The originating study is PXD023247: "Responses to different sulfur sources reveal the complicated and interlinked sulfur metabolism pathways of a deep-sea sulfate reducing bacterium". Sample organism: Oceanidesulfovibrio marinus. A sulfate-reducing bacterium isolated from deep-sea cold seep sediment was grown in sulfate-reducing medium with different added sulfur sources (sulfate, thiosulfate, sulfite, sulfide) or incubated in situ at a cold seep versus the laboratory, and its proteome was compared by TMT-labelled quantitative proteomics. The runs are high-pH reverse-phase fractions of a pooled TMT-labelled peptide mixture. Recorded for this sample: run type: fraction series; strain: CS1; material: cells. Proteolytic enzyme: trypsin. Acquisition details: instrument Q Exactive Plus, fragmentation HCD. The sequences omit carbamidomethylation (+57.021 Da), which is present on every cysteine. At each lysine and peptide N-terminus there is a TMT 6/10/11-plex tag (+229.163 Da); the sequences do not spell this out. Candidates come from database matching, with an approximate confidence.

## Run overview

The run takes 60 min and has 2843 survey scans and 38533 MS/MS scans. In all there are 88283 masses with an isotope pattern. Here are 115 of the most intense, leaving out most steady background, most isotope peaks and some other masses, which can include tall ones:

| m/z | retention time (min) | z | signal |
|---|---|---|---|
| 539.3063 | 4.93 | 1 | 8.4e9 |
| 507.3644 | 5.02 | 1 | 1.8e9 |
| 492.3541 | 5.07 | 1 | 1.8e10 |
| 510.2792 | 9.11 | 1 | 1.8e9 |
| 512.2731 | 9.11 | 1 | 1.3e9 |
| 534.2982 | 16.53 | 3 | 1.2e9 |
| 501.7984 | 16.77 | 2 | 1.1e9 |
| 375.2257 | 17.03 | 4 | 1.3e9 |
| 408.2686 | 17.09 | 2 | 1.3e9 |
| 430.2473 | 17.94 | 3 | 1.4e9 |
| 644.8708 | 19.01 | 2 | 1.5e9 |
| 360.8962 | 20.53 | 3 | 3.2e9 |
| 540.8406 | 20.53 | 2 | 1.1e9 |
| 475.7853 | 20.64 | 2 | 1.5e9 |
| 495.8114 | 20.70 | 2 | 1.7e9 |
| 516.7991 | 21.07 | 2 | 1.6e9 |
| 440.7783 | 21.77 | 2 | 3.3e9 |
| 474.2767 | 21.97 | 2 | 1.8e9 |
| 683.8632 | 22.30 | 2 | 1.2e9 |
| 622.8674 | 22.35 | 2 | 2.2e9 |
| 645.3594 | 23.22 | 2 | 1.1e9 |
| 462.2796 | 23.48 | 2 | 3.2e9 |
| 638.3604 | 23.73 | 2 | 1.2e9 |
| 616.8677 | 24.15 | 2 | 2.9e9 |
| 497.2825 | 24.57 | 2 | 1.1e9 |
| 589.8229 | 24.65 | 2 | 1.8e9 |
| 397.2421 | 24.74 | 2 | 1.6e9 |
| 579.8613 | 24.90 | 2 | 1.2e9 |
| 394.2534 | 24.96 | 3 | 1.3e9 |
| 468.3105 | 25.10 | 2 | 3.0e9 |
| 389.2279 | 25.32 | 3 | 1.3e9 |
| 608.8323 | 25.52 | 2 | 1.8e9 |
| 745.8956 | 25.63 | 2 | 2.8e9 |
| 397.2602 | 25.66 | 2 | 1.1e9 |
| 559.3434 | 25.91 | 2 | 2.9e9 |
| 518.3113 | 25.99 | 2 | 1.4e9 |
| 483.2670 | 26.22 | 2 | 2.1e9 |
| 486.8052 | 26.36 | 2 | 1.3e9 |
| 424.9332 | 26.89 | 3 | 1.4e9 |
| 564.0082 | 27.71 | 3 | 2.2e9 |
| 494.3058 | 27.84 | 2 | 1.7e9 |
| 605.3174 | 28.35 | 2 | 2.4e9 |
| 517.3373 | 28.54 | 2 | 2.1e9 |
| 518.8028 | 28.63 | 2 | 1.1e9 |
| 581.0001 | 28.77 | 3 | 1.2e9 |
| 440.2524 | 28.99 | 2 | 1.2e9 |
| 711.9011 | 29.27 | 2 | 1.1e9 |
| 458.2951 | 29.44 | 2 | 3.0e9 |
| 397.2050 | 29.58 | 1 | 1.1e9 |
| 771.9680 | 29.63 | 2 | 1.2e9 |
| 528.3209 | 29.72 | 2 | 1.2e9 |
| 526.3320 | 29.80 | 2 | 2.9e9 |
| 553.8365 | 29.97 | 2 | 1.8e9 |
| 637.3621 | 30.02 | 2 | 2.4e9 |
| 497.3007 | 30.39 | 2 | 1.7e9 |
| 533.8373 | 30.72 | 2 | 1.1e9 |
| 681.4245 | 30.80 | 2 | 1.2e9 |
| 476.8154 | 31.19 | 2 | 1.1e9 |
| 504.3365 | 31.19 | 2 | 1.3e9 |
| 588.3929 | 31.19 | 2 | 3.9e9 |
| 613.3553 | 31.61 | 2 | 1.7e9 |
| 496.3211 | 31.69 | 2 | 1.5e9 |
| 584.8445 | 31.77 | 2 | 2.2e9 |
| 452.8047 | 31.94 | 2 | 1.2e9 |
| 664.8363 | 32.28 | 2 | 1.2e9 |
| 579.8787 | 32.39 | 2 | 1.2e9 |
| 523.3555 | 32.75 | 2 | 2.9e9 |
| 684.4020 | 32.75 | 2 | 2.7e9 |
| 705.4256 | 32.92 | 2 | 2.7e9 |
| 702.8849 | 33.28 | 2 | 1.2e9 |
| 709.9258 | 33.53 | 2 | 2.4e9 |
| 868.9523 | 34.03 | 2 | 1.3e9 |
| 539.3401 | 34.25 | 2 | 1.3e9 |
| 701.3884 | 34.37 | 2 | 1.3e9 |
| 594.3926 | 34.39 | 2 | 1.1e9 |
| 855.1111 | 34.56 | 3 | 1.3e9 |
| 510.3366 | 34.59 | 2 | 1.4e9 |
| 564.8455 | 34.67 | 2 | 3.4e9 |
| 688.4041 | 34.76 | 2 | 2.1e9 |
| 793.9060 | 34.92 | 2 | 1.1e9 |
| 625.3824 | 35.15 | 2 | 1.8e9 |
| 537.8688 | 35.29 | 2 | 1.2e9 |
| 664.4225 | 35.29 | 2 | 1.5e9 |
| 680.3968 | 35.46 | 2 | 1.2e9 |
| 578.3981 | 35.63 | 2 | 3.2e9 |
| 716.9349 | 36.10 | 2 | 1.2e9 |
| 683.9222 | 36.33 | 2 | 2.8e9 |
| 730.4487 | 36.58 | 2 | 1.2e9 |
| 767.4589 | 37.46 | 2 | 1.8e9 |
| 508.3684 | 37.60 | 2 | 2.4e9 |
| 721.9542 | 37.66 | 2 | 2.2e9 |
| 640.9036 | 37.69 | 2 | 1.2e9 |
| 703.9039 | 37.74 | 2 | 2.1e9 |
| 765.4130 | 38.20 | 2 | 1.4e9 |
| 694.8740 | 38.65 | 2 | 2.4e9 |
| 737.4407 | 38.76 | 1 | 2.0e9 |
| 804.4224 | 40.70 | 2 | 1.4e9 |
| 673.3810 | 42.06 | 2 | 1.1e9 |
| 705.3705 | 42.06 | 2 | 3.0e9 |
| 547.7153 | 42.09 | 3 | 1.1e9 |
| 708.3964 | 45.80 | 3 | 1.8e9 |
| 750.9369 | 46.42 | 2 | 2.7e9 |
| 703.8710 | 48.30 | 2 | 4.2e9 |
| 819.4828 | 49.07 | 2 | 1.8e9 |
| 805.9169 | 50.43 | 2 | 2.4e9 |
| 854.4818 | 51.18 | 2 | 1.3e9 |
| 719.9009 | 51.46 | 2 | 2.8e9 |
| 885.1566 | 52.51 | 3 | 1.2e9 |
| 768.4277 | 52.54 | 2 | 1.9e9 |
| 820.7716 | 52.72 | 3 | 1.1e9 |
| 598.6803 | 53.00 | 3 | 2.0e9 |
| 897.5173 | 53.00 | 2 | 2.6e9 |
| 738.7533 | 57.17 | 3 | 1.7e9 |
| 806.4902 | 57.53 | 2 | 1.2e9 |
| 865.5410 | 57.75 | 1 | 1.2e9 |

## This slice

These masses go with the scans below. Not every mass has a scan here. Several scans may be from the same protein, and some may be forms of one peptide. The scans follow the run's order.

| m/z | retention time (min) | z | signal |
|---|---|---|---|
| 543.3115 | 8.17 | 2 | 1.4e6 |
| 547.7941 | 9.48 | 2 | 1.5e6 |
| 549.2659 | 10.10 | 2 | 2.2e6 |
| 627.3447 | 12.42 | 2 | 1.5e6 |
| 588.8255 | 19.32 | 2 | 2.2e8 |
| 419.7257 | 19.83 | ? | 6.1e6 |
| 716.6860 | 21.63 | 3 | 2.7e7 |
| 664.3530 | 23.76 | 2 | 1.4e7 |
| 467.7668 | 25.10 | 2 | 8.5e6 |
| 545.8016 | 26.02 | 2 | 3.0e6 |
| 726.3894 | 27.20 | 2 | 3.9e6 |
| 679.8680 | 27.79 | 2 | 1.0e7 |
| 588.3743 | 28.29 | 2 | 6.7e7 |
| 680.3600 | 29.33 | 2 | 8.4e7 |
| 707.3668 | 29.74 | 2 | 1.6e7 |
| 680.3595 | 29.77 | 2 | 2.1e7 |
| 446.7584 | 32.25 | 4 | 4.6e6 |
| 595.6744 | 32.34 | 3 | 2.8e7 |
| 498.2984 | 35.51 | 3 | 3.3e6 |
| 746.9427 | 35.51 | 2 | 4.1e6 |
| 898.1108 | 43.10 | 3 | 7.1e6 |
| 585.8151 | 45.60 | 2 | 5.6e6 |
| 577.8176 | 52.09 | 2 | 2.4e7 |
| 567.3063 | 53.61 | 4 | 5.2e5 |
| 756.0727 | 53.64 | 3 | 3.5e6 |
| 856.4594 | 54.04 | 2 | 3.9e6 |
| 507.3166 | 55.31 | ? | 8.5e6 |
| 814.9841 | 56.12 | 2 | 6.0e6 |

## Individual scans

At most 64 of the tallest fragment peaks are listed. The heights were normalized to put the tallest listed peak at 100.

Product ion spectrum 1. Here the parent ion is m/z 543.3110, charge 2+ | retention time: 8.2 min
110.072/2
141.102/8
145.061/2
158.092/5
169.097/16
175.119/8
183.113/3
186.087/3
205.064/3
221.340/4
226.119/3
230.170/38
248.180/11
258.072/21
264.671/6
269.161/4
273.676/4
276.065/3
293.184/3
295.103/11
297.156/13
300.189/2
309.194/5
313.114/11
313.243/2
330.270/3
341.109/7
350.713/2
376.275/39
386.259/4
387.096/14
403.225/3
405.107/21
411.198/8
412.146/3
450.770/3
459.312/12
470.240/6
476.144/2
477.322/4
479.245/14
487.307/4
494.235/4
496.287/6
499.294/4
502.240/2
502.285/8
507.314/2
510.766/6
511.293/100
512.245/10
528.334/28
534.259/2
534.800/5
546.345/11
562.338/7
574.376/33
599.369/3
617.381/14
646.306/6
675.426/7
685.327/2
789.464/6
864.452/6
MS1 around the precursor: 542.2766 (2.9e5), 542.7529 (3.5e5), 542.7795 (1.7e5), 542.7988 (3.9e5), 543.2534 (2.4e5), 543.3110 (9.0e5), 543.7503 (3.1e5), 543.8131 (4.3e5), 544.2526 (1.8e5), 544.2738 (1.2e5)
Putative IDs: unidentified

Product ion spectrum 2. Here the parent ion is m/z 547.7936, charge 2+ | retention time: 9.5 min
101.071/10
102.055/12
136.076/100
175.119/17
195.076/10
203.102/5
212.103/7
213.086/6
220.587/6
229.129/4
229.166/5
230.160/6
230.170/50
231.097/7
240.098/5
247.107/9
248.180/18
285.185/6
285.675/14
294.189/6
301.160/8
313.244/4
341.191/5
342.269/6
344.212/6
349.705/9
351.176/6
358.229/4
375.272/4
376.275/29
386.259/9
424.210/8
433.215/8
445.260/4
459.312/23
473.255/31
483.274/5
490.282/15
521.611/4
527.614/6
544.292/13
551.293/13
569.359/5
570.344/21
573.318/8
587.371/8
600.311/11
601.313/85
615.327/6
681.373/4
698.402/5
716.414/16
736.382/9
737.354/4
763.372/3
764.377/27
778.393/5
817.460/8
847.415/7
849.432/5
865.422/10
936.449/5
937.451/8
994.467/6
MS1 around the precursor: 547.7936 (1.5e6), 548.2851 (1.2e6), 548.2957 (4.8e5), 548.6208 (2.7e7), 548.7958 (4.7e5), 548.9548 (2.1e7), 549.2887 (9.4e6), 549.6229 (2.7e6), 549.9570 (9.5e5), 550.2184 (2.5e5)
Putative IDs:
- QADAYAAR, confident
Protein: M48 family peptidase (DQK91_03655, A0A6P1ZKD8)
Fragment assignments: immonium Y (136.076), cleaved tag (230.170), y1 (175.119), y5 (551.293), b3 (544.292), immonium Q (101.071), b4 (615.327), b6 (849.432), b5 (778.393), y2-NH3 (229.129), b1 (358.229), y7 (737.354)

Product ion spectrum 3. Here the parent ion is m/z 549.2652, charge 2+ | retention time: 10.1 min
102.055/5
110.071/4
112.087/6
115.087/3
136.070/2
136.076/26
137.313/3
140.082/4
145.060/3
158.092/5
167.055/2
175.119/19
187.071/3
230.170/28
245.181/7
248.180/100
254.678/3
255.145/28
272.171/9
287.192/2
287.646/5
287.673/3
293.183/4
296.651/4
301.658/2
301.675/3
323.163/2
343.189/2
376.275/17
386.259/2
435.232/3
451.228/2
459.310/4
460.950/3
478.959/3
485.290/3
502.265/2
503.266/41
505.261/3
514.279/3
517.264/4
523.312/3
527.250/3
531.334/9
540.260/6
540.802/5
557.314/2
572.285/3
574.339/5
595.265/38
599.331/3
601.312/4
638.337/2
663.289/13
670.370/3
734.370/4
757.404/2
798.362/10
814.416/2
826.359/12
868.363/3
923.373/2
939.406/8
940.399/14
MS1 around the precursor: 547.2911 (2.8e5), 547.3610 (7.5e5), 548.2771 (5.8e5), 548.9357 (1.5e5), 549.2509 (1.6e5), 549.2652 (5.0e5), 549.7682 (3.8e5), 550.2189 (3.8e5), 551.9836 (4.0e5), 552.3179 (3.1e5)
Putative IDs:
- GTDCYPR, fairly confident
Protein: Homocysteine biosynthesis enzyme sulfur-incorporation domain-containing protein (DQK91_03270, A0A6P1ZK58)
Fragment assignments: b3 (503.266), y4 (595.265), cleaved tag (230.170), y2-NH3 (255.145), immonium Y (136.076), y1 (175.119), b4 (663.289), b5 (826.359), a5 (798.362), y2 (272.171), immonium R-NH3 (112.087), precursor-H2O++ (540.260), y1-NH3 (158.092), y3 (435.232), b1 (287.192)

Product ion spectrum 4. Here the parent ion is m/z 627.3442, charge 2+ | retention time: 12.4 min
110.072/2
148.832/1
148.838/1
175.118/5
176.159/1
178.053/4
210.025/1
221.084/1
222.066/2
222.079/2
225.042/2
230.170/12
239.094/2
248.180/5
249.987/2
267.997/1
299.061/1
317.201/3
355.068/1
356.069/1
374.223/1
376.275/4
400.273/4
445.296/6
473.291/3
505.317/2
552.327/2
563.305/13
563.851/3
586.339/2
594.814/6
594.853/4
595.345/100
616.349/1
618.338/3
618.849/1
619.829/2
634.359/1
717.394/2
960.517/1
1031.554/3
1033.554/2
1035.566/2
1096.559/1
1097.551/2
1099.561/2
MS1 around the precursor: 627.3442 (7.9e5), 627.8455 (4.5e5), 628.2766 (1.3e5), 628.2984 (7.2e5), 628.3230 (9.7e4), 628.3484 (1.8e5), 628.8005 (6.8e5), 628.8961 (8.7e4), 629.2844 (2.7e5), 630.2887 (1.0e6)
Putative IDs:
- SGVM(ox)EEK, fairly confident
Protein: Pyridoxal phosphate homeostasis protein (DQK91_04255, A0A6P1ZJX2)
Fragment assignments: precursor-CH4SO++ (595.345), cleaved tag (230.170), a3 (445.296), y1 (376.275), precursor-H2O++ (618.338), b3 (473.291), b1 (317.201), y2 (505.317), y4-CH4SO (717.394), b2 (374.223), y3 (634.359), y3-H2O (616.349)

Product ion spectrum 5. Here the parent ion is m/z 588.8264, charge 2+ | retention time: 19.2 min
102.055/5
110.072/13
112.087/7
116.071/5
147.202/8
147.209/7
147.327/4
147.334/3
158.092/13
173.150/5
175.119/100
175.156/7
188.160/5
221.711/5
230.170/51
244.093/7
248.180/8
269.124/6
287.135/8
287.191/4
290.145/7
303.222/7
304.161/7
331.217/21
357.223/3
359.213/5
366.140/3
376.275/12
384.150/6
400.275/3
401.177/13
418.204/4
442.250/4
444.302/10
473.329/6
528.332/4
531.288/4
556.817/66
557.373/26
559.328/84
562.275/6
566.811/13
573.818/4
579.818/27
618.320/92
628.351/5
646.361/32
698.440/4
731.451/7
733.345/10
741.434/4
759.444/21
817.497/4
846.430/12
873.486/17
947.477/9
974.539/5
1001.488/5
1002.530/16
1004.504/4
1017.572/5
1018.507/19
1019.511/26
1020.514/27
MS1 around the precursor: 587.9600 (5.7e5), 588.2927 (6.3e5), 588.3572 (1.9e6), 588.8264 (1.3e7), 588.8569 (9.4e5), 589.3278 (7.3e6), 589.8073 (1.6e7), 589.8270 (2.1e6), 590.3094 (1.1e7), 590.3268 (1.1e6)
Putative IDs:
- TLDSINER, confident
Protein: Homocysteine biosynthesis enzyme sulfur-incorporation domain-containing protein (DQK91_03270, A0A6P1ZK58)
Fragment assignments: y1 (175.119), y5 (618.320), b3 (559.328), cleaved tag (230.170), b4 (646.361), precursor-H2O++ (579.818), b1 (331.217), b5 (759.444), b6 (873.486), b7 (1002.530), y3-NH3 (401.177), y1-NH3 (158.092), y7 (846.430), b2 (444.302), y6 (733.345), y2-NH3 (287.135), y2 (304.161), a5 (731.451), internal NE (244.093), a1 (303.222), immonium R-NH3 (112.087), a7 (974.539), immonium E (102.055), b4-H2O (628.351), y4 (531.288), b5-H2O (741.434), y3 (418.204)

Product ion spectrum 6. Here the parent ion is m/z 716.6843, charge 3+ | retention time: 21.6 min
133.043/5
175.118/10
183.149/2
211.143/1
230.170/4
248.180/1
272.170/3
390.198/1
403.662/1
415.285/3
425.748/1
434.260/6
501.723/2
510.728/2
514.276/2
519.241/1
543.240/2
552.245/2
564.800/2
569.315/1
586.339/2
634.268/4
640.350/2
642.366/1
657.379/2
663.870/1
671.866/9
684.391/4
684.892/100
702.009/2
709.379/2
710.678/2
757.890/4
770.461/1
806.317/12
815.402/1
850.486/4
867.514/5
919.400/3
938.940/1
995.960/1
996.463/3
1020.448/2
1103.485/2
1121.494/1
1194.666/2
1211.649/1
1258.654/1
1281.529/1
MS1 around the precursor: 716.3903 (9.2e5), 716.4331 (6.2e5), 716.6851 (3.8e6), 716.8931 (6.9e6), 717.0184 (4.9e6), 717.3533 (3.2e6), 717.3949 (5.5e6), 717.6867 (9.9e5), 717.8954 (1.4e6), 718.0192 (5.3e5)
Putative IDs:
- CEDGDLTTCPIAGTRPR, confident
Protein: Anthranilate synthase component I family protein (DQK91_05025, A0A6P1ZKA9)
Fragment assignments: b5 (806.317), y1 (175.118), y12++ (671.866), y8++ (434.260), y8 (867.514), immonium C(cam) (133.043), y14++ (757.890), y8-NH3 (850.486), b3 (634.268), cleaved tag (230.170), y2 (272.170), b6 (919.400), y6 (657.379), y5 (586.339), y9++ (514.276), y6-NH3 (640.350), precursor-H2O+++ (710.678), b8-H2O (1103.485), b7 (1020.448), y10++ (564.800), y5-NH3 (569.315), b1 (390.198), y8-NH3++ (425.748), b9 (1281.529), y7 (770.461), b8 (1121.494), b2 (519.241), y15++ (815.402), b15++ (938.940)

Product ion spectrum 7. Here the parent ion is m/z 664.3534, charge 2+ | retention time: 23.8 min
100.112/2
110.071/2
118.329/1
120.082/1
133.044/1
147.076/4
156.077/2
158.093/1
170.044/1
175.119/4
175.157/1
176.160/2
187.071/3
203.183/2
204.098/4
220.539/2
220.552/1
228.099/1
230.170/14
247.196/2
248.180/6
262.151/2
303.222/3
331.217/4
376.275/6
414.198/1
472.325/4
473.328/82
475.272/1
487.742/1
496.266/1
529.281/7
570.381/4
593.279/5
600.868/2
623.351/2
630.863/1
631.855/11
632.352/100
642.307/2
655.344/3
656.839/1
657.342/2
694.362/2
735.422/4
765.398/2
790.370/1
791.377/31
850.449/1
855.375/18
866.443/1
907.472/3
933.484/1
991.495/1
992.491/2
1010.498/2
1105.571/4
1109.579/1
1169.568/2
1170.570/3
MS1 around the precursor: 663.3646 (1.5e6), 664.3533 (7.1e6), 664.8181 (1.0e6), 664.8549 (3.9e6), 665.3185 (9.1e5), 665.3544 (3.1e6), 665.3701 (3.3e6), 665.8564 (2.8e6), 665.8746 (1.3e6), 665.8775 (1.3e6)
Putative IDs:
- TM(ox)DFDPK, confident
Protein: PEGA domain-containing protein (E8L03_03875, A0ABX6NKT9)
Fragment assignments: precursor-CH4SO++ (632.352), y2 (473.328), b5-CH4SO (791.377), b5 (855.375), cleaved tag (230.170), b3-CH4SO (529.281), y1 (376.275), b3 (593.279), b1 (331.217), y4 (735.422), a1 (303.222), precursor-H2O++ (655.344), y5 (850.449), y6-CH4SO (933.484), immonium F (120.082)

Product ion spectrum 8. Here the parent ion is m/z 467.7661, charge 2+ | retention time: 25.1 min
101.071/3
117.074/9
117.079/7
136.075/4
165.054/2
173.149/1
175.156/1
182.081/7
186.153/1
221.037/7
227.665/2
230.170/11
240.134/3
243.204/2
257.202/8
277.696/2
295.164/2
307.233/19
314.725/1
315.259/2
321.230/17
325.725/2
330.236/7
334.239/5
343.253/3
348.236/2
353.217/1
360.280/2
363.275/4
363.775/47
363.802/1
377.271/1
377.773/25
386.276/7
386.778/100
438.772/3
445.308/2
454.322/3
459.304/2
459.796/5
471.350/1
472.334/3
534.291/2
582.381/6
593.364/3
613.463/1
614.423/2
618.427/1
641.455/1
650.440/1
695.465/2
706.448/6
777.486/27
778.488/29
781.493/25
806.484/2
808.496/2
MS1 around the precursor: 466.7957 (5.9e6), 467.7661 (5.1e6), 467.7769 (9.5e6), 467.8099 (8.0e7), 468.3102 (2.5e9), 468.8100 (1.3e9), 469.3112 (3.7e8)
Putative IDs: unidentified

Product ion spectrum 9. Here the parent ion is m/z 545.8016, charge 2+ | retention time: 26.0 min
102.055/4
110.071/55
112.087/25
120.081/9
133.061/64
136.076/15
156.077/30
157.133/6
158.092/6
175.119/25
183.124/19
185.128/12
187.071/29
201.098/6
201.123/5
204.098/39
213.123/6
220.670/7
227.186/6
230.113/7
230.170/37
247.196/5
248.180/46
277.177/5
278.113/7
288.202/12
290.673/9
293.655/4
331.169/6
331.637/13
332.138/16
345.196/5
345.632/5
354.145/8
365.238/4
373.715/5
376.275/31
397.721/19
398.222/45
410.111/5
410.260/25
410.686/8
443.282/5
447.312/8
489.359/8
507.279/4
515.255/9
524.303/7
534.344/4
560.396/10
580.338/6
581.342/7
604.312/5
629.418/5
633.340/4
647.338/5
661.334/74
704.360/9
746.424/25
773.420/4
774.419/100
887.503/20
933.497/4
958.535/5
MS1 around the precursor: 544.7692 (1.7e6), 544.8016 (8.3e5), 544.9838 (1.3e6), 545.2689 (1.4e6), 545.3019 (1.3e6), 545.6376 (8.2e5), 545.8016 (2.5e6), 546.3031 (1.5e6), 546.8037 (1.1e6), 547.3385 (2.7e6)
Putative IDs: none found

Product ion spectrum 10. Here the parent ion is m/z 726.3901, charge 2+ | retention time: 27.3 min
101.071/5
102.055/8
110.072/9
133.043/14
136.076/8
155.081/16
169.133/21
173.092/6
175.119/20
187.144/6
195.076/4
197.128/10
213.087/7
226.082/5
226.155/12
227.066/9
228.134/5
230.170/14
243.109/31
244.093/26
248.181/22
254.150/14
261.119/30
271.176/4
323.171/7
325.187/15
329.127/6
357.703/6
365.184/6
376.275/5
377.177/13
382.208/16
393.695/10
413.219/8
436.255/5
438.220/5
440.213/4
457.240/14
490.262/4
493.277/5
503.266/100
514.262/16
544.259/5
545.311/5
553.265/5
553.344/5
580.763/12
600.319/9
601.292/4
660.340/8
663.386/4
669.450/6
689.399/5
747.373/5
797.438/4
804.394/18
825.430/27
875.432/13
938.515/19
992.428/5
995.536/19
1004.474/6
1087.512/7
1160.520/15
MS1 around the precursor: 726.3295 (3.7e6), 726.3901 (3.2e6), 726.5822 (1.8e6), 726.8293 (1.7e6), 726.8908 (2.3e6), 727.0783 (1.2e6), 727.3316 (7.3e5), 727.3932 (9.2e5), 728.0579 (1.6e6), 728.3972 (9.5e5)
Putative IDs:
- SADPPQIGPVQN, confident
Protein: Anthranilate synthase component I family protein (DQK91_05025, A0A6P1ZKA9)
Fragment assignments: b3 (503.266), y2-H2O (243.109), y2 (261.119), b6 (825.430), y2-NH3 (244.093), b7 (938.515), b8 (995.536), internal GPVQ (382.208), y5 (514.262), internal PVQ (325.187), cleaved tag (230.170), y4 (457.240), internal GPV (254.150), b4 (600.319), internal PPQ (323.171), internal PPQI (436.255), immonium Q (101.071), internal PPQIG (493.277), y4-NH3 (440.213), a6 (797.438)

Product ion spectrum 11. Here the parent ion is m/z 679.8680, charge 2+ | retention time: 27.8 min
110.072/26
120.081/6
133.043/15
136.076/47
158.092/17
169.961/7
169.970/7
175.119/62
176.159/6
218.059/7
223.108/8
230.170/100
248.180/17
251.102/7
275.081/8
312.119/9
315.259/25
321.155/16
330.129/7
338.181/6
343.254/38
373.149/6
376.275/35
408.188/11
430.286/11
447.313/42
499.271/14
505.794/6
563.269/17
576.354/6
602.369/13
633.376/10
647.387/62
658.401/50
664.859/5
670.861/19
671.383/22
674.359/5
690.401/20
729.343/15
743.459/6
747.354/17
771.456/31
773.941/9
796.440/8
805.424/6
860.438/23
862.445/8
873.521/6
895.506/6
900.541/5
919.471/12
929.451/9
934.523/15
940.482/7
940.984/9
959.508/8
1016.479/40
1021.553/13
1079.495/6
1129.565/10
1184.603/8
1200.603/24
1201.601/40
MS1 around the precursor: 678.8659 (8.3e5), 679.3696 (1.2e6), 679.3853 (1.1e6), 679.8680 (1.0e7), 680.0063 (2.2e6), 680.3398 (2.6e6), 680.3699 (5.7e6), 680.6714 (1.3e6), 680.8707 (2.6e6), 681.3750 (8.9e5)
Putative IDs:
- ISGNGLYSYR, confident
Protein: PEGA domain-containing protein (E8L03_03875, A0ABX6NKT9)
Fragment assignments: cleaved tag (230.170), y1 (175.119), immonium Y (136.076), y9 (1016.479), b1 (343.254), b6 (771.456), a1 (315.259), precursor-H2O++ (670.861), y1-NH3 (158.092), y2-NH3 (321.155), b7 (934.523), b8 (1021.553), y3-NH3 (408.188), b2 (430.286), y8 (929.451), b9 (1184.603), y2 (338.181), a6 (743.459)

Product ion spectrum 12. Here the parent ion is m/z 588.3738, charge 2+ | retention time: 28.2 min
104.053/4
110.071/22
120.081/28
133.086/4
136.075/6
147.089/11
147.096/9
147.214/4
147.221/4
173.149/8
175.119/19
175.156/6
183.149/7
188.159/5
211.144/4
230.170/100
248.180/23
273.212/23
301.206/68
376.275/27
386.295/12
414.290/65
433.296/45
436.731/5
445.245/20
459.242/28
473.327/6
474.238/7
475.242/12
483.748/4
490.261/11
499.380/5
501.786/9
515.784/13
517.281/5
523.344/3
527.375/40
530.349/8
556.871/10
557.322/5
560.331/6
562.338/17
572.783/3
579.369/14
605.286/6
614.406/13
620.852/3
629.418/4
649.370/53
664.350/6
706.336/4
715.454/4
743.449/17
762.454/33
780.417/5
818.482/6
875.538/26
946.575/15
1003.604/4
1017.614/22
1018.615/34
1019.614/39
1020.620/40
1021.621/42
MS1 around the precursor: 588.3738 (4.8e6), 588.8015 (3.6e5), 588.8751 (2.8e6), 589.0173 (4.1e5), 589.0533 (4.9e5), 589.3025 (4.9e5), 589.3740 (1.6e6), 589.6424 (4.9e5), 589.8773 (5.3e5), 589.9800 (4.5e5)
Putative IDs:
- ALLSEGK, confident
Protein: Anthranilate synthase component I family protein (DQK91_05025, A0A6P1ZKA9)
Fragment assignments: cleaved tag (230.170), b1 (301.206), b2 (414.290), y4 (649.370), y2 (433.296), b3 (527.375), y5 (762.454), y1 (376.275), y6 (875.538), a1 (273.212), b5 (743.449), y3 (562.338), precursor-H2O++ (579.369), b4 (614.406), a2 (386.295), a3 (499.380), a5 (715.454)
Likely co-fragmented peptide: VAHENHIPLFSGDTDSVER (4+), giving y1 (175.119), y4 (490.261), y5 (605.286), y6 (706.336), b5 (780.417)

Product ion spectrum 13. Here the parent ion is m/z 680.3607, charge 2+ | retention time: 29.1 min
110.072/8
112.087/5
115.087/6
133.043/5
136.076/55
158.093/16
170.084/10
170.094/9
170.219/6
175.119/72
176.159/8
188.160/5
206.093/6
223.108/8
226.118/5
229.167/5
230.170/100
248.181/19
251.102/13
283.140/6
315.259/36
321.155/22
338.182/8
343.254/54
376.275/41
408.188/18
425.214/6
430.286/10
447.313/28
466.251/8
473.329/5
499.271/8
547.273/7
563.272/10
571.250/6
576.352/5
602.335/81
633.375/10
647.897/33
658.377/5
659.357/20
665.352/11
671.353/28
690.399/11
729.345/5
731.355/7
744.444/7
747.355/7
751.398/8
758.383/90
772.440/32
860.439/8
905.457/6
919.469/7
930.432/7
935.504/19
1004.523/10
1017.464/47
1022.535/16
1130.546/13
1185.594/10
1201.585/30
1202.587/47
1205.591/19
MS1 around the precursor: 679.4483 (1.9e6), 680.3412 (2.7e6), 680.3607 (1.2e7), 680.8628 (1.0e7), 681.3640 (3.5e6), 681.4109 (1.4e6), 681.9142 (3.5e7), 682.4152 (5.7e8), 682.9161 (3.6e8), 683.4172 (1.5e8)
Against scan 11, this peptide measures about 0.99 Da heavier. Recurring here: scan 11's b1, b2, y1 and y2. Moved by the same mass: that scan's b6 to 772.440, b7 to 935.504, b8 to 1022.535, b9 to 1185.594, y8 to 930.432.
Putative IDs:
- ISGN(deam)GLYSYR, confident
Protein: PEGA domain-containing protein (E8L03_03875, A0ABX6NKT9)
Fragment assignments: cleaved tag (230.170), y6 (758.383), b4 (602.335), y1 (175.119), immonium Y (136.076), b1 (343.254), y9 (1017.464), a1 (315.259), b6 (772.440), precursor-H2O++ (671.353), y2-NH3 (321.155), b5 (659.357), b7 (935.504), y3-NH3 (408.188), b8 (1022.535), y1-NH3 (158.093), internal YS (251.102), b9 (1185.594), b2 (430.286), b8-H2O (1004.523), internal YS-CO (223.108), y2 (338.182), y8 (930.432), a6 (744.444), y4-NH3 (571.250), y3 (425.214), immonium R-NH3 (112.087)

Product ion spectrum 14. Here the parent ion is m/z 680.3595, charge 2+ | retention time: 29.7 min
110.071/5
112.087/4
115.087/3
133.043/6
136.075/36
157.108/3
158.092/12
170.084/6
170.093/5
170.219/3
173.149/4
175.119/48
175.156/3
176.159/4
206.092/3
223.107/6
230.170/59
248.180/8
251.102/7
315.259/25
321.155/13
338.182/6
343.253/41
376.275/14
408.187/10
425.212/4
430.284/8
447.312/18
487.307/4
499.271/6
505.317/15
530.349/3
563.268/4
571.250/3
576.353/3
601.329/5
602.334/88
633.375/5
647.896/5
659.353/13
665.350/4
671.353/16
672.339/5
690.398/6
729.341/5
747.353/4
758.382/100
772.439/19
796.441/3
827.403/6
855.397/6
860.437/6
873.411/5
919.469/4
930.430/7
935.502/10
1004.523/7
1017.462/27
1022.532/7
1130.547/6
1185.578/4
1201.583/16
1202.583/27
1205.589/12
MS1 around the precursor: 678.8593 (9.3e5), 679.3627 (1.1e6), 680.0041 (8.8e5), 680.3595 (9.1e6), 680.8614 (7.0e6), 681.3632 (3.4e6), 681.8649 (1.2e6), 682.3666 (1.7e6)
The same precursor as scan 13. Shared peaks include scan 13's b7, b8, y1, y2, y3, y6, y8 and y9.
Putative IDs:
- ISGN(deam)GLYSYR, confident
Protein: PEGA domain-containing protein (E8L03_03875, A0ABX6NKT9)
Fragment assignments: y6 (758.382), b4 (602.334), cleaved tag (230.170), y1 (175.119), b1 (343.253), immonium Y (136.075), y9 (1017.462), a1 (315.259), b6 (772.439), precursor-H2O++ (671.353), y2-NH3 (321.155), b5 (659.353), y1-NH3 (158.092), y3-NH3 (408.187), b7 (935.502), b2 (430.284), b8 (1022.532), internal YS (251.102), y8 (930.430), b8-H2O (1004.523), y7-H2O (855.397), y2 (338.182), internal YS-CO (223.107), y7 (873.411), immonium R-NH3 (112.087), b3 (487.307), y3 (425.212), y4-NH3 (571.250), y1-H2O (157.108)

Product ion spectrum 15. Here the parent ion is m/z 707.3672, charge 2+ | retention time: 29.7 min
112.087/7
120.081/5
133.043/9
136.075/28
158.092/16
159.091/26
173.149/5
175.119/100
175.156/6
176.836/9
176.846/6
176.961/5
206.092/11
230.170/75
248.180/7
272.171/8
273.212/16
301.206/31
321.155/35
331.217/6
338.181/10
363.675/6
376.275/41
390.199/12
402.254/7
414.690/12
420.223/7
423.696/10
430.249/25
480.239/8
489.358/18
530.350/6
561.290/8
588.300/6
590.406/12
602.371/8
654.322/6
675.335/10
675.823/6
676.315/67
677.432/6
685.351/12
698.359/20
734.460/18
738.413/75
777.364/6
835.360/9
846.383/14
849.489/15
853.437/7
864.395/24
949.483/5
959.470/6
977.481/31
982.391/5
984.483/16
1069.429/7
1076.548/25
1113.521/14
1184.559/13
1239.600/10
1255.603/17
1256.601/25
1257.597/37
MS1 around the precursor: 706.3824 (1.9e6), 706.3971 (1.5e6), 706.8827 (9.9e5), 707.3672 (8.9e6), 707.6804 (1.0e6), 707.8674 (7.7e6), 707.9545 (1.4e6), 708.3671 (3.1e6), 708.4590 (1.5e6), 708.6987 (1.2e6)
Putative IDs:
- AEMDTSLVYR, confident
Protein: Anthranilate synthase component I family protein (DQK91_05025, A0A6P1ZKA9)
Fragment assignments: y1 (175.119), y6 (738.413), cleaved tag (230.170), b4 (676.315), y2-NH3 (321.155), b1 (301.206), b7 (977.481), immonium Y (136.075), b8 (1076.548), b2 (430.249), b6 (864.395), precursor-H2O++ (698.359), a1 (273.212), y8 (984.483), y1-NH3 (158.092), y9 (1113.521), b6-H2O (846.383), b9 (1239.600), y2 (338.181), b3 (561.290), immonium R-NH3 (112.087), y3-NH3 (420.223), a2 (402.254), y7 (853.437), b7-H2O (959.470), b5 (777.364), a7 (949.483)

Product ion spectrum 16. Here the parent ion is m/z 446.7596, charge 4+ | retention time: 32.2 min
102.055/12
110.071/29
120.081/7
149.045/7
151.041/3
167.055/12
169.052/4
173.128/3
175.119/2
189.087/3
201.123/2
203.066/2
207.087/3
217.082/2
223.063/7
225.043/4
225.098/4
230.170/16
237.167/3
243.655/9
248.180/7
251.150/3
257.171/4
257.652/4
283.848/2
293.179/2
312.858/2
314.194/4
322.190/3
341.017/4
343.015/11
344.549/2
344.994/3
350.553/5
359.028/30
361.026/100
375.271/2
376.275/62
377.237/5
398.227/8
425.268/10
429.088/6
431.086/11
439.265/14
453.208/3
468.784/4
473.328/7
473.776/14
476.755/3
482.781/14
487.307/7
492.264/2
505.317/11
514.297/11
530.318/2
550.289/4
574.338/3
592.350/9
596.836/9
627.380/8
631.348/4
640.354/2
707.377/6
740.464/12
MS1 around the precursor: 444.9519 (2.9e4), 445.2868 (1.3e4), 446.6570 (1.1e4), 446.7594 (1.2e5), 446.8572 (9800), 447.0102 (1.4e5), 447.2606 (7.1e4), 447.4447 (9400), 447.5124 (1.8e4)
Putative IDs:
- FHLLHSLDSEK, confident
Protein: Pyridoxal phosphate homeostasis protein (DQK91_04255, A0A6P1ZJX2)
Fragment assignments: y1 (376.275), immonium H (110.071), cleaved tag (230.170), b6++ (482.781), b6-H2O++ (473.776), b5++ (439.265), b4 (740.464), immonium E (102.055), y2 (505.317), b2 (514.297), b8++ (596.836), y3 (592.350), b8+++ (398.227), b3 (627.380), y2-H2O (487.307), immonium F (120.081), y4 (707.377), b1 (377.237), b2++ (257.652), internal HS (225.098), b9-H2O++ (631.348), b3++ (314.194), internal SL-CO (173.128), b6+++ (322.190), internal HSLD (453.208), internal SE-CO (189.087), internal HS-H2O (207.087), internal HL (251.150), y3-H2O (574.338), internal SE (217.082), b9++ (640.354), internal SL (201.123), b7-H2O++ (530.318), b5+++ (293.179), internal DS (203.066)

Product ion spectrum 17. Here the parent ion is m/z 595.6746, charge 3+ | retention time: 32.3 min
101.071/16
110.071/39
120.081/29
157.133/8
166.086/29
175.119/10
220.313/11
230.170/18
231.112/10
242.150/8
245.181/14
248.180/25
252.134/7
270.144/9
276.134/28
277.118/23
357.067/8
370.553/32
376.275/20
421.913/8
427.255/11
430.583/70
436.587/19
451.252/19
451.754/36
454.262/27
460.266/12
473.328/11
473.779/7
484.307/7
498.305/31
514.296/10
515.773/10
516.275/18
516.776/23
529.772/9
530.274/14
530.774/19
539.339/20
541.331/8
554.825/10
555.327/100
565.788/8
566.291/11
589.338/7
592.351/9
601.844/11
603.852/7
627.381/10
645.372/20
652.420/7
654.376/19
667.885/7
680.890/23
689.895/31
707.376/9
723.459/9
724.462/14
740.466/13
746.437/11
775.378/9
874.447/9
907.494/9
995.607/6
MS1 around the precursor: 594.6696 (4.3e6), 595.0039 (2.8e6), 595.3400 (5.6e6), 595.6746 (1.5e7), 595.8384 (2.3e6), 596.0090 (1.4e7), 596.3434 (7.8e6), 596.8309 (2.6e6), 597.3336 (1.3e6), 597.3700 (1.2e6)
Putative IDs:
- FHLLHSLDSEK with an M+1 precursor, leaning
Protein: Pyridoxal phosphate homeostasis protein (DQK91_04255, A0A6P1ZJX2), if the peptide is right
Fragment assignments: immonium H (110.071), immonium F (120.081), y1 (376.275), cleaved tag (230.170), b4 (740.466), b3 (627.381), b2 (514.296), y3 (592.351), y4 (707.376), y6 (907.494), precursor-H2O+++ (589.338), b6-H2O++ (473.779)

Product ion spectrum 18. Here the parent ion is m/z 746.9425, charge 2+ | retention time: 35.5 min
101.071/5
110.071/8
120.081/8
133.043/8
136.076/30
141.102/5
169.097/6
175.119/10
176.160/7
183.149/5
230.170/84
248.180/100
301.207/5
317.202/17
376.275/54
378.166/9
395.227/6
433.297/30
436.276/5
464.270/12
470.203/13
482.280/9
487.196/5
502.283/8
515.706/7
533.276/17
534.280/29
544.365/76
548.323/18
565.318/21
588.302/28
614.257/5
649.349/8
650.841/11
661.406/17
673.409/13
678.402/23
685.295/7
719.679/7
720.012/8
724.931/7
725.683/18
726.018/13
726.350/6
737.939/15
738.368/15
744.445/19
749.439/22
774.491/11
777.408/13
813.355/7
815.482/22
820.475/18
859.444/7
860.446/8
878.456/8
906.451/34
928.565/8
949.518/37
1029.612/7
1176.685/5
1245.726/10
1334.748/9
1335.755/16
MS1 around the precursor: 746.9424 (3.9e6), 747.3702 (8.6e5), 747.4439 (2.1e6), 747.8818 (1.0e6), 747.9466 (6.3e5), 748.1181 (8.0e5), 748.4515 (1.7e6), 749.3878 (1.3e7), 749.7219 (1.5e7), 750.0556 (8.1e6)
Putative IDs:
- SFTLAAEPAK, confident
Protein: PEGA domain-containing protein (E8L03_03875, A0ABX6NKT9)
Fragment assignments: cleaved tag (230.170), y3 (544.365), y1 (376.275), b7 (949.518), b4 (678.402), b5 (749.439), y6 (815.482), b3 (565.318), y5 (744.445), b6 (820.475), b1 (317.202), precursor-H2O++ (737.939), y4 (673.409), b2 (464.270), y7 (928.565), immonium F (120.081), y8 (1029.612), a2 (436.276), y9 (1176.685)

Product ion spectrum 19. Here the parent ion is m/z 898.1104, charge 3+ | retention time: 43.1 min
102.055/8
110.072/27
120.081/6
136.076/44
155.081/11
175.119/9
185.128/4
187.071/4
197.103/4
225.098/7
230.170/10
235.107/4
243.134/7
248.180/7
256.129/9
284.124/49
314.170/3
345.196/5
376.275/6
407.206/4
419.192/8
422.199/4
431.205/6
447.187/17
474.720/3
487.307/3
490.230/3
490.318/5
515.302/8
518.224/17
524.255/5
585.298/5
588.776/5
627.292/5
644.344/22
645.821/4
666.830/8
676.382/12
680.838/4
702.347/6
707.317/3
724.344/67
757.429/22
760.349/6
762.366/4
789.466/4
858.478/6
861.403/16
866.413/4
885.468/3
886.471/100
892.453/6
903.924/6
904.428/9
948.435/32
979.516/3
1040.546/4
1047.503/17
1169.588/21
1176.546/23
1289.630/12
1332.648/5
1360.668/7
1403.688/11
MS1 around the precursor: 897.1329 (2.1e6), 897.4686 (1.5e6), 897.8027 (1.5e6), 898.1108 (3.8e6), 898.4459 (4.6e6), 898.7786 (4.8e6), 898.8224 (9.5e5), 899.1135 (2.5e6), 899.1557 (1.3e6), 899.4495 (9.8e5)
Putative IDs:
- DGIELEPGEYAIEVSHPGYMTR, confident
Protein: PEGA domain-containing protein (E8L03_03875, A0ABX6NKT9)
Fragment assignments: b6 (886.471), y6 (724.344), internal EPG (284.124), immonium Y (136.076), y8 (948.435), immonium H (110.072), y10 (1176.546), b5 (757.429), b4 (644.344), b9 (1169.588), internal PGEY (447.187), internal PGEYA (518.224), y9 (1047.503), y7 (861.403), y11 (1289.630), internal PG (155.081), b11 (1403.688), cleaved tag (230.170), y16++ M+1 (904.428), y1 (175.119), b3 (515.302), immonium E (102.055), internal IE (243.134), y12 (1360.668), internal SH (225.098), y16++ (903.924), a6 (858.478), y7++ (431.205), y9++ (524.255), b10 (1332.648), y5 (627.292), y10++ (588.776), b1 (345.196), y3 (407.206), internal YA (235.107), y13++ (762.366), y7-H2O++ (422.199), b8 (1040.546), y12++ (680.838), internal GE (187.071), internal AI (185.128), internal SH-CO (197.103), y8++ (474.720), internal AIE (314.170), a3 (487.307), y6-NH3 (707.317)

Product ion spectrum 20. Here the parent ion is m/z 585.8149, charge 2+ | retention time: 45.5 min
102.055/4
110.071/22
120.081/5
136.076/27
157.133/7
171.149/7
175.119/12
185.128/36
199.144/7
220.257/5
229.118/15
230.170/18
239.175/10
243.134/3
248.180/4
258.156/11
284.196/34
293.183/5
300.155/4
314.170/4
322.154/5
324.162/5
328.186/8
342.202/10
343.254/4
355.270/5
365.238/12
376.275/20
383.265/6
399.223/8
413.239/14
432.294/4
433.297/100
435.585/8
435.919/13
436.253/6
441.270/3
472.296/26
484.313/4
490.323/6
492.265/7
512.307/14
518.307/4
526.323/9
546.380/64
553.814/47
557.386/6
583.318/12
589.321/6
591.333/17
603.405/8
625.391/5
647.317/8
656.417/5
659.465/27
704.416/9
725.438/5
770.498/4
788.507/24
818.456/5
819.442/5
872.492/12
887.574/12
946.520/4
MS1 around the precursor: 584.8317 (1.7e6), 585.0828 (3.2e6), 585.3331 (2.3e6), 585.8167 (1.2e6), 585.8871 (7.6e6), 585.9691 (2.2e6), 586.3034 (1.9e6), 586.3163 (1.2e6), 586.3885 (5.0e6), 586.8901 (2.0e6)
Putative IDs:
- LMDFIM(ox)R, fairly confident
Protein: HyaD/HybD family hydrogenase maturation endopeptidase (hybD, A0A6P1ZK69)
Fragment assignments: precursor-CH4SO++ (553.814), cleaved tag (230.170), y1 (175.119), y2-CH4SO (258.156), b3 (589.321), immonium F (120.081), y2 (322.154), y4-CH4SO (518.307), b1 (343.254)
Likely co-fragmented peptide: DFVINAGYPLDM(ox)R (3+), giving b2 (492.265), b3 (591.333), y5 (647.317), b4 (704.416), b5 (818.456), b7 (946.520)

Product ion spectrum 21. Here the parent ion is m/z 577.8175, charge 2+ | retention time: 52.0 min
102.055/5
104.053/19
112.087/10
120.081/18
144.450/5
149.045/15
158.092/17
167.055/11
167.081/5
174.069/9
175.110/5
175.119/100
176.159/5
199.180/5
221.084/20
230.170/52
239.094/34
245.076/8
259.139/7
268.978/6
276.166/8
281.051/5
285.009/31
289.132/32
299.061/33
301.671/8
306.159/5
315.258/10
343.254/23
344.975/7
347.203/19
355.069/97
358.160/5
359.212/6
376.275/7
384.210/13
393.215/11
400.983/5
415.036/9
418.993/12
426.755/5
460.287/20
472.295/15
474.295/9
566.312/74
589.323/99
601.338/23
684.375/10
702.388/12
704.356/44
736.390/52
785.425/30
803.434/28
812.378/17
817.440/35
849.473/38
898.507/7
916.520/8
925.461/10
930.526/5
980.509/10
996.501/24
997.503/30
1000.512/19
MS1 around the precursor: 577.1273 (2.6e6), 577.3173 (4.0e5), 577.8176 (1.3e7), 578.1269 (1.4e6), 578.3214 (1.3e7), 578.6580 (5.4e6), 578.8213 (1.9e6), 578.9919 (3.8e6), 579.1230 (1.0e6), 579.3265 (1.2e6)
Compared with scan 20, the neutral mass is about 15.99 Da lighter. Recurring here: that scan's b1, b3 and y1. Moved by the same mass: scan 20's y2 to 306.159.
Putative IDs:
- LMDFIMR, confident
Protein: HyaD/HybD family hydrogenase maturation endopeptidase (hybD, A0A6P1ZK69)
Fragment assignments: y1 (175.119), b3 (589.323), y4 (566.312), cleaved tag (230.170), b4 (736.390), b5 (849.473), y2-NH3 (289.132), b1 (343.254), immonium M (104.053), immonium F (120.081), y1-NH3 (158.092), y6 (812.378), a1 (315.258), b6 (980.509), immonium R-NH3 (112.087), b2 (474.295), y2 (306.159)

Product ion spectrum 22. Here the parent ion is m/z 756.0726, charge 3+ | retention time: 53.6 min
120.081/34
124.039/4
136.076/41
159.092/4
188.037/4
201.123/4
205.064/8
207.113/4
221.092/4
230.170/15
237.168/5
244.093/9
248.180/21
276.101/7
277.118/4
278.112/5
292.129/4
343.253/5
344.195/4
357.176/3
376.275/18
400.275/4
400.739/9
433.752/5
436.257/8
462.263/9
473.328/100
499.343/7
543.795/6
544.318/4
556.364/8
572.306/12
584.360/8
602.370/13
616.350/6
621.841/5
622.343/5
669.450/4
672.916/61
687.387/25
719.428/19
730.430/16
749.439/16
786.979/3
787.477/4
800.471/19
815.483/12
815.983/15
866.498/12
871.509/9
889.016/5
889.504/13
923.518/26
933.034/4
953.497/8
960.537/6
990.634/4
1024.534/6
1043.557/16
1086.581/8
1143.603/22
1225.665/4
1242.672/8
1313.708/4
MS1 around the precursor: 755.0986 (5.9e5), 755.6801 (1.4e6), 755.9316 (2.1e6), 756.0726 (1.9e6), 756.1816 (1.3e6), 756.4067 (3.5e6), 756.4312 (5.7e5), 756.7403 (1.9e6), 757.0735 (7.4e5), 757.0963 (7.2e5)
Putative IDs:
- GLVGYFGYGVAGM(ox)FEPK, confident
Protein: Anthranilate synthase component I family protein (DQK91_05025, A0A6P1ZKA9)
Fragment assignments: y2 (473.328), immonium Y (136.076), immonium F (120.081), b7 (923.518), b9 (1143.603), b5 (719.428), y1 (376.275), y4 (749.439), cleaved tag (230.170), y3 (602.370), y6-CH4SO (889.504), b6 (866.498), y6 (953.497), b4 (556.364), y3-H2O (584.360), b8 (1086.581), b10 (1242.672), internal GM(ox) (205.064), internal AGM(ox) (276.101), b3 (499.343), y7-CH4SO (960.537), y7 (1024.534), y2++ (237.168), internal GYG (278.112), internal GY (221.092), b2 (400.275), internal FE (277.118), b11 (1313.708)

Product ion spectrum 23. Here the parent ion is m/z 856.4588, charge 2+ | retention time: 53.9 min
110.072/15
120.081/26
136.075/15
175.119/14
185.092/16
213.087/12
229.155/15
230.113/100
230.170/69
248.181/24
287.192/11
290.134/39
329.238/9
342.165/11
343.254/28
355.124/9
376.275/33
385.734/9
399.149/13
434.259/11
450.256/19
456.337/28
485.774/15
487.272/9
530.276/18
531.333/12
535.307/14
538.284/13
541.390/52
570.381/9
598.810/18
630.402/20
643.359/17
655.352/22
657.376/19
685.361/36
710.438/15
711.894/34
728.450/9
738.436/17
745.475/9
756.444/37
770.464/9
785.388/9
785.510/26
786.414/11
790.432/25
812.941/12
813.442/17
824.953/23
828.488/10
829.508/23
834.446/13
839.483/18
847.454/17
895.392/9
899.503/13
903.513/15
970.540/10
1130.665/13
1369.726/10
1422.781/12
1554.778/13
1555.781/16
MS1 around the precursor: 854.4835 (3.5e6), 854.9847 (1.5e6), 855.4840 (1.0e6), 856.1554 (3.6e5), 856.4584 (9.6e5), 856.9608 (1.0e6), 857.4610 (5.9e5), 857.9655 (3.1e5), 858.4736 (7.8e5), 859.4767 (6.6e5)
Putative IDs:
- GFTLTAPQELLPSS and a sodium ion in place of a proton (+21.982 Da), position not fixed by the fragments, tentative
Protein: Homocysteine biosynthesis enzyme sulfur-incorporation domain-containing protein (DQK91_03270, A0A6P1ZK58), if the peptide is right
Fragment assignments: cleaved tag (230.170), y3 (290.134), immonium F (120.081), precursor-H2O++ (847.454), b3 (535.307), b11 (1422.781), b2 (434.259), b1 (287.192)

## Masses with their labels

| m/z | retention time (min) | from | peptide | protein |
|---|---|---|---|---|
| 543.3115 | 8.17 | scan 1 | not assigned | - |
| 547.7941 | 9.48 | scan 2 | QADAYAAR | M48 family peptidase (A0A6P1ZKD8) |
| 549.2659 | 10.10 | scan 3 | GTDCYPR | Homocysteine biosynthesis enzyme sulfur-incorporation domain-containing protein (A0A6P1ZK58) |
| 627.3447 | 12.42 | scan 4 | SGVM(ox)EEK | Pyridoxal phosphate homeostasis protein (A0A6P1ZJX2) |
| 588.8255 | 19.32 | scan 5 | TLDSINER | Homocysteine biosynthesis enzyme sulfur-incorporation domain-containing protein (A0A6P1ZK58) |
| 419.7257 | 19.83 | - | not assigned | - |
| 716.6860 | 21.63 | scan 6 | CEDGDLTTCPIAGTRPR | Anthranilate synthase component I family protein (A0A6P1ZKA9) |
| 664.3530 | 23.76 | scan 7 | TM(ox)DFDPK | PEGA domain-containing protein (A0ABX6NKT9) |
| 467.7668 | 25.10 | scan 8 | not assigned | - |
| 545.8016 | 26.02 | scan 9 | not assigned | - |
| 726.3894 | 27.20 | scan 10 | SADPPQIGPVQN | Anthranilate synthase component I family protein (A0A6P1ZKA9) |
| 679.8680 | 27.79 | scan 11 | ISGNGLYSYR | PEGA domain-containing protein (A0ABX6NKT9) |
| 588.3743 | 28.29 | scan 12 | ALLSEGK | Anthranilate synthase component I family protein (A0A6P1ZKA9) |
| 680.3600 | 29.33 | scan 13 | ISGN(deam)GLYSYR | PEGA domain-containing protein (A0ABX6NKT9) |
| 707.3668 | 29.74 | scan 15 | AEMDTSLVYR | Anthranilate synthase component I family protein (A0A6P1ZKA9) |
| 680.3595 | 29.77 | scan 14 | ISGN(deam)GLYSYR | PEGA domain-containing protein (A0ABX6NKT9) |
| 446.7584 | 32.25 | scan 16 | FHLLHSLDSEK | Pyridoxal phosphate homeostasis protein (A0A6P1ZJX2) |
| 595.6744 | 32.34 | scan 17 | FHLLHSLDSEK with an M+1 precursor (uncertain) | Pyridoxal phosphate homeostasis protein (A0A6P1ZJX2), if the peptide is right |
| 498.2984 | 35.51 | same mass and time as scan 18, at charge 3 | SFTLAAEPAK | PEGA domain-containing protein (A0ABX6NKT9) |
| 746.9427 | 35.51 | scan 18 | SFTLAAEPAK | PEGA domain-containing protein (A0ABX6NKT9) |
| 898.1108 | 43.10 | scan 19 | DGIELEPGEYAIEVSHPGYMTR | PEGA domain-containing protein (A0ABX6NKT9) |
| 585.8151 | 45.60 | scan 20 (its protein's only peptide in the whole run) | LMDFIM(ox)R | hybD (rests on one peptide) |
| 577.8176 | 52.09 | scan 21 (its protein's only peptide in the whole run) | LMDFIMR | hybD (rests on one peptide) |
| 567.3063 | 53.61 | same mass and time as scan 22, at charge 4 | GLVGYFGYGVAGM(ox)FEPK | Anthranilate synthase component I family protein (A0A6P1ZKA9) |
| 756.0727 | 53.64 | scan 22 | GLVGYFGYGVAGM(ox)FEPK | Anthranilate synthase component I family protein (A0A6P1ZKA9) |
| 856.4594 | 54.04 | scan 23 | GFTLTAPQELLPSS with a sodium ion in place of a proton (+21.982 Da) (unlocalised) (only a guess) | Homocysteine biosynthesis enzyme sulfur-incorporation domain-containing protein (A0A6P1ZK58), if the peptide is right |
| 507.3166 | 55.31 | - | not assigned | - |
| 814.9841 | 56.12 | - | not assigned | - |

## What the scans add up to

- Scans 3 and 5: 2 peptides of Homocysteine biosynthesis enzyme sulfur-incorporation domain-containing protein (DQK91_03270, A0A6P1ZK58). These scans cover residues 22-29 and 153-159 of its 402 residues. Scan 23 may belong here too.
- Scans 4 and 16: 2 peptides of Pyridoxal phosphate homeostasis protein (DQK91_04255, A0A6P1ZJX2). These scans cover residues 98-108 and 139-145 of its 233 residues. Scan 17 may belong here too.
- Scans 6, 10, 12, 15 and 22: 5 peptides of Anthranilate synthase component I family protein (DQK91_05025, A0A6P1ZKA9). These scans cover residues 114-130, 171-192, 269-285 and 352-358 of its 472 residues.
- Scans 7, 11, 13, 14, 18 and 19: 4 peptides of PEGA domain-containing protein (E8L03_03875, A0ABX6NKT9). These scans cover residues 35-44, 87-108, 193-199 and 237-246 of its 327 residues.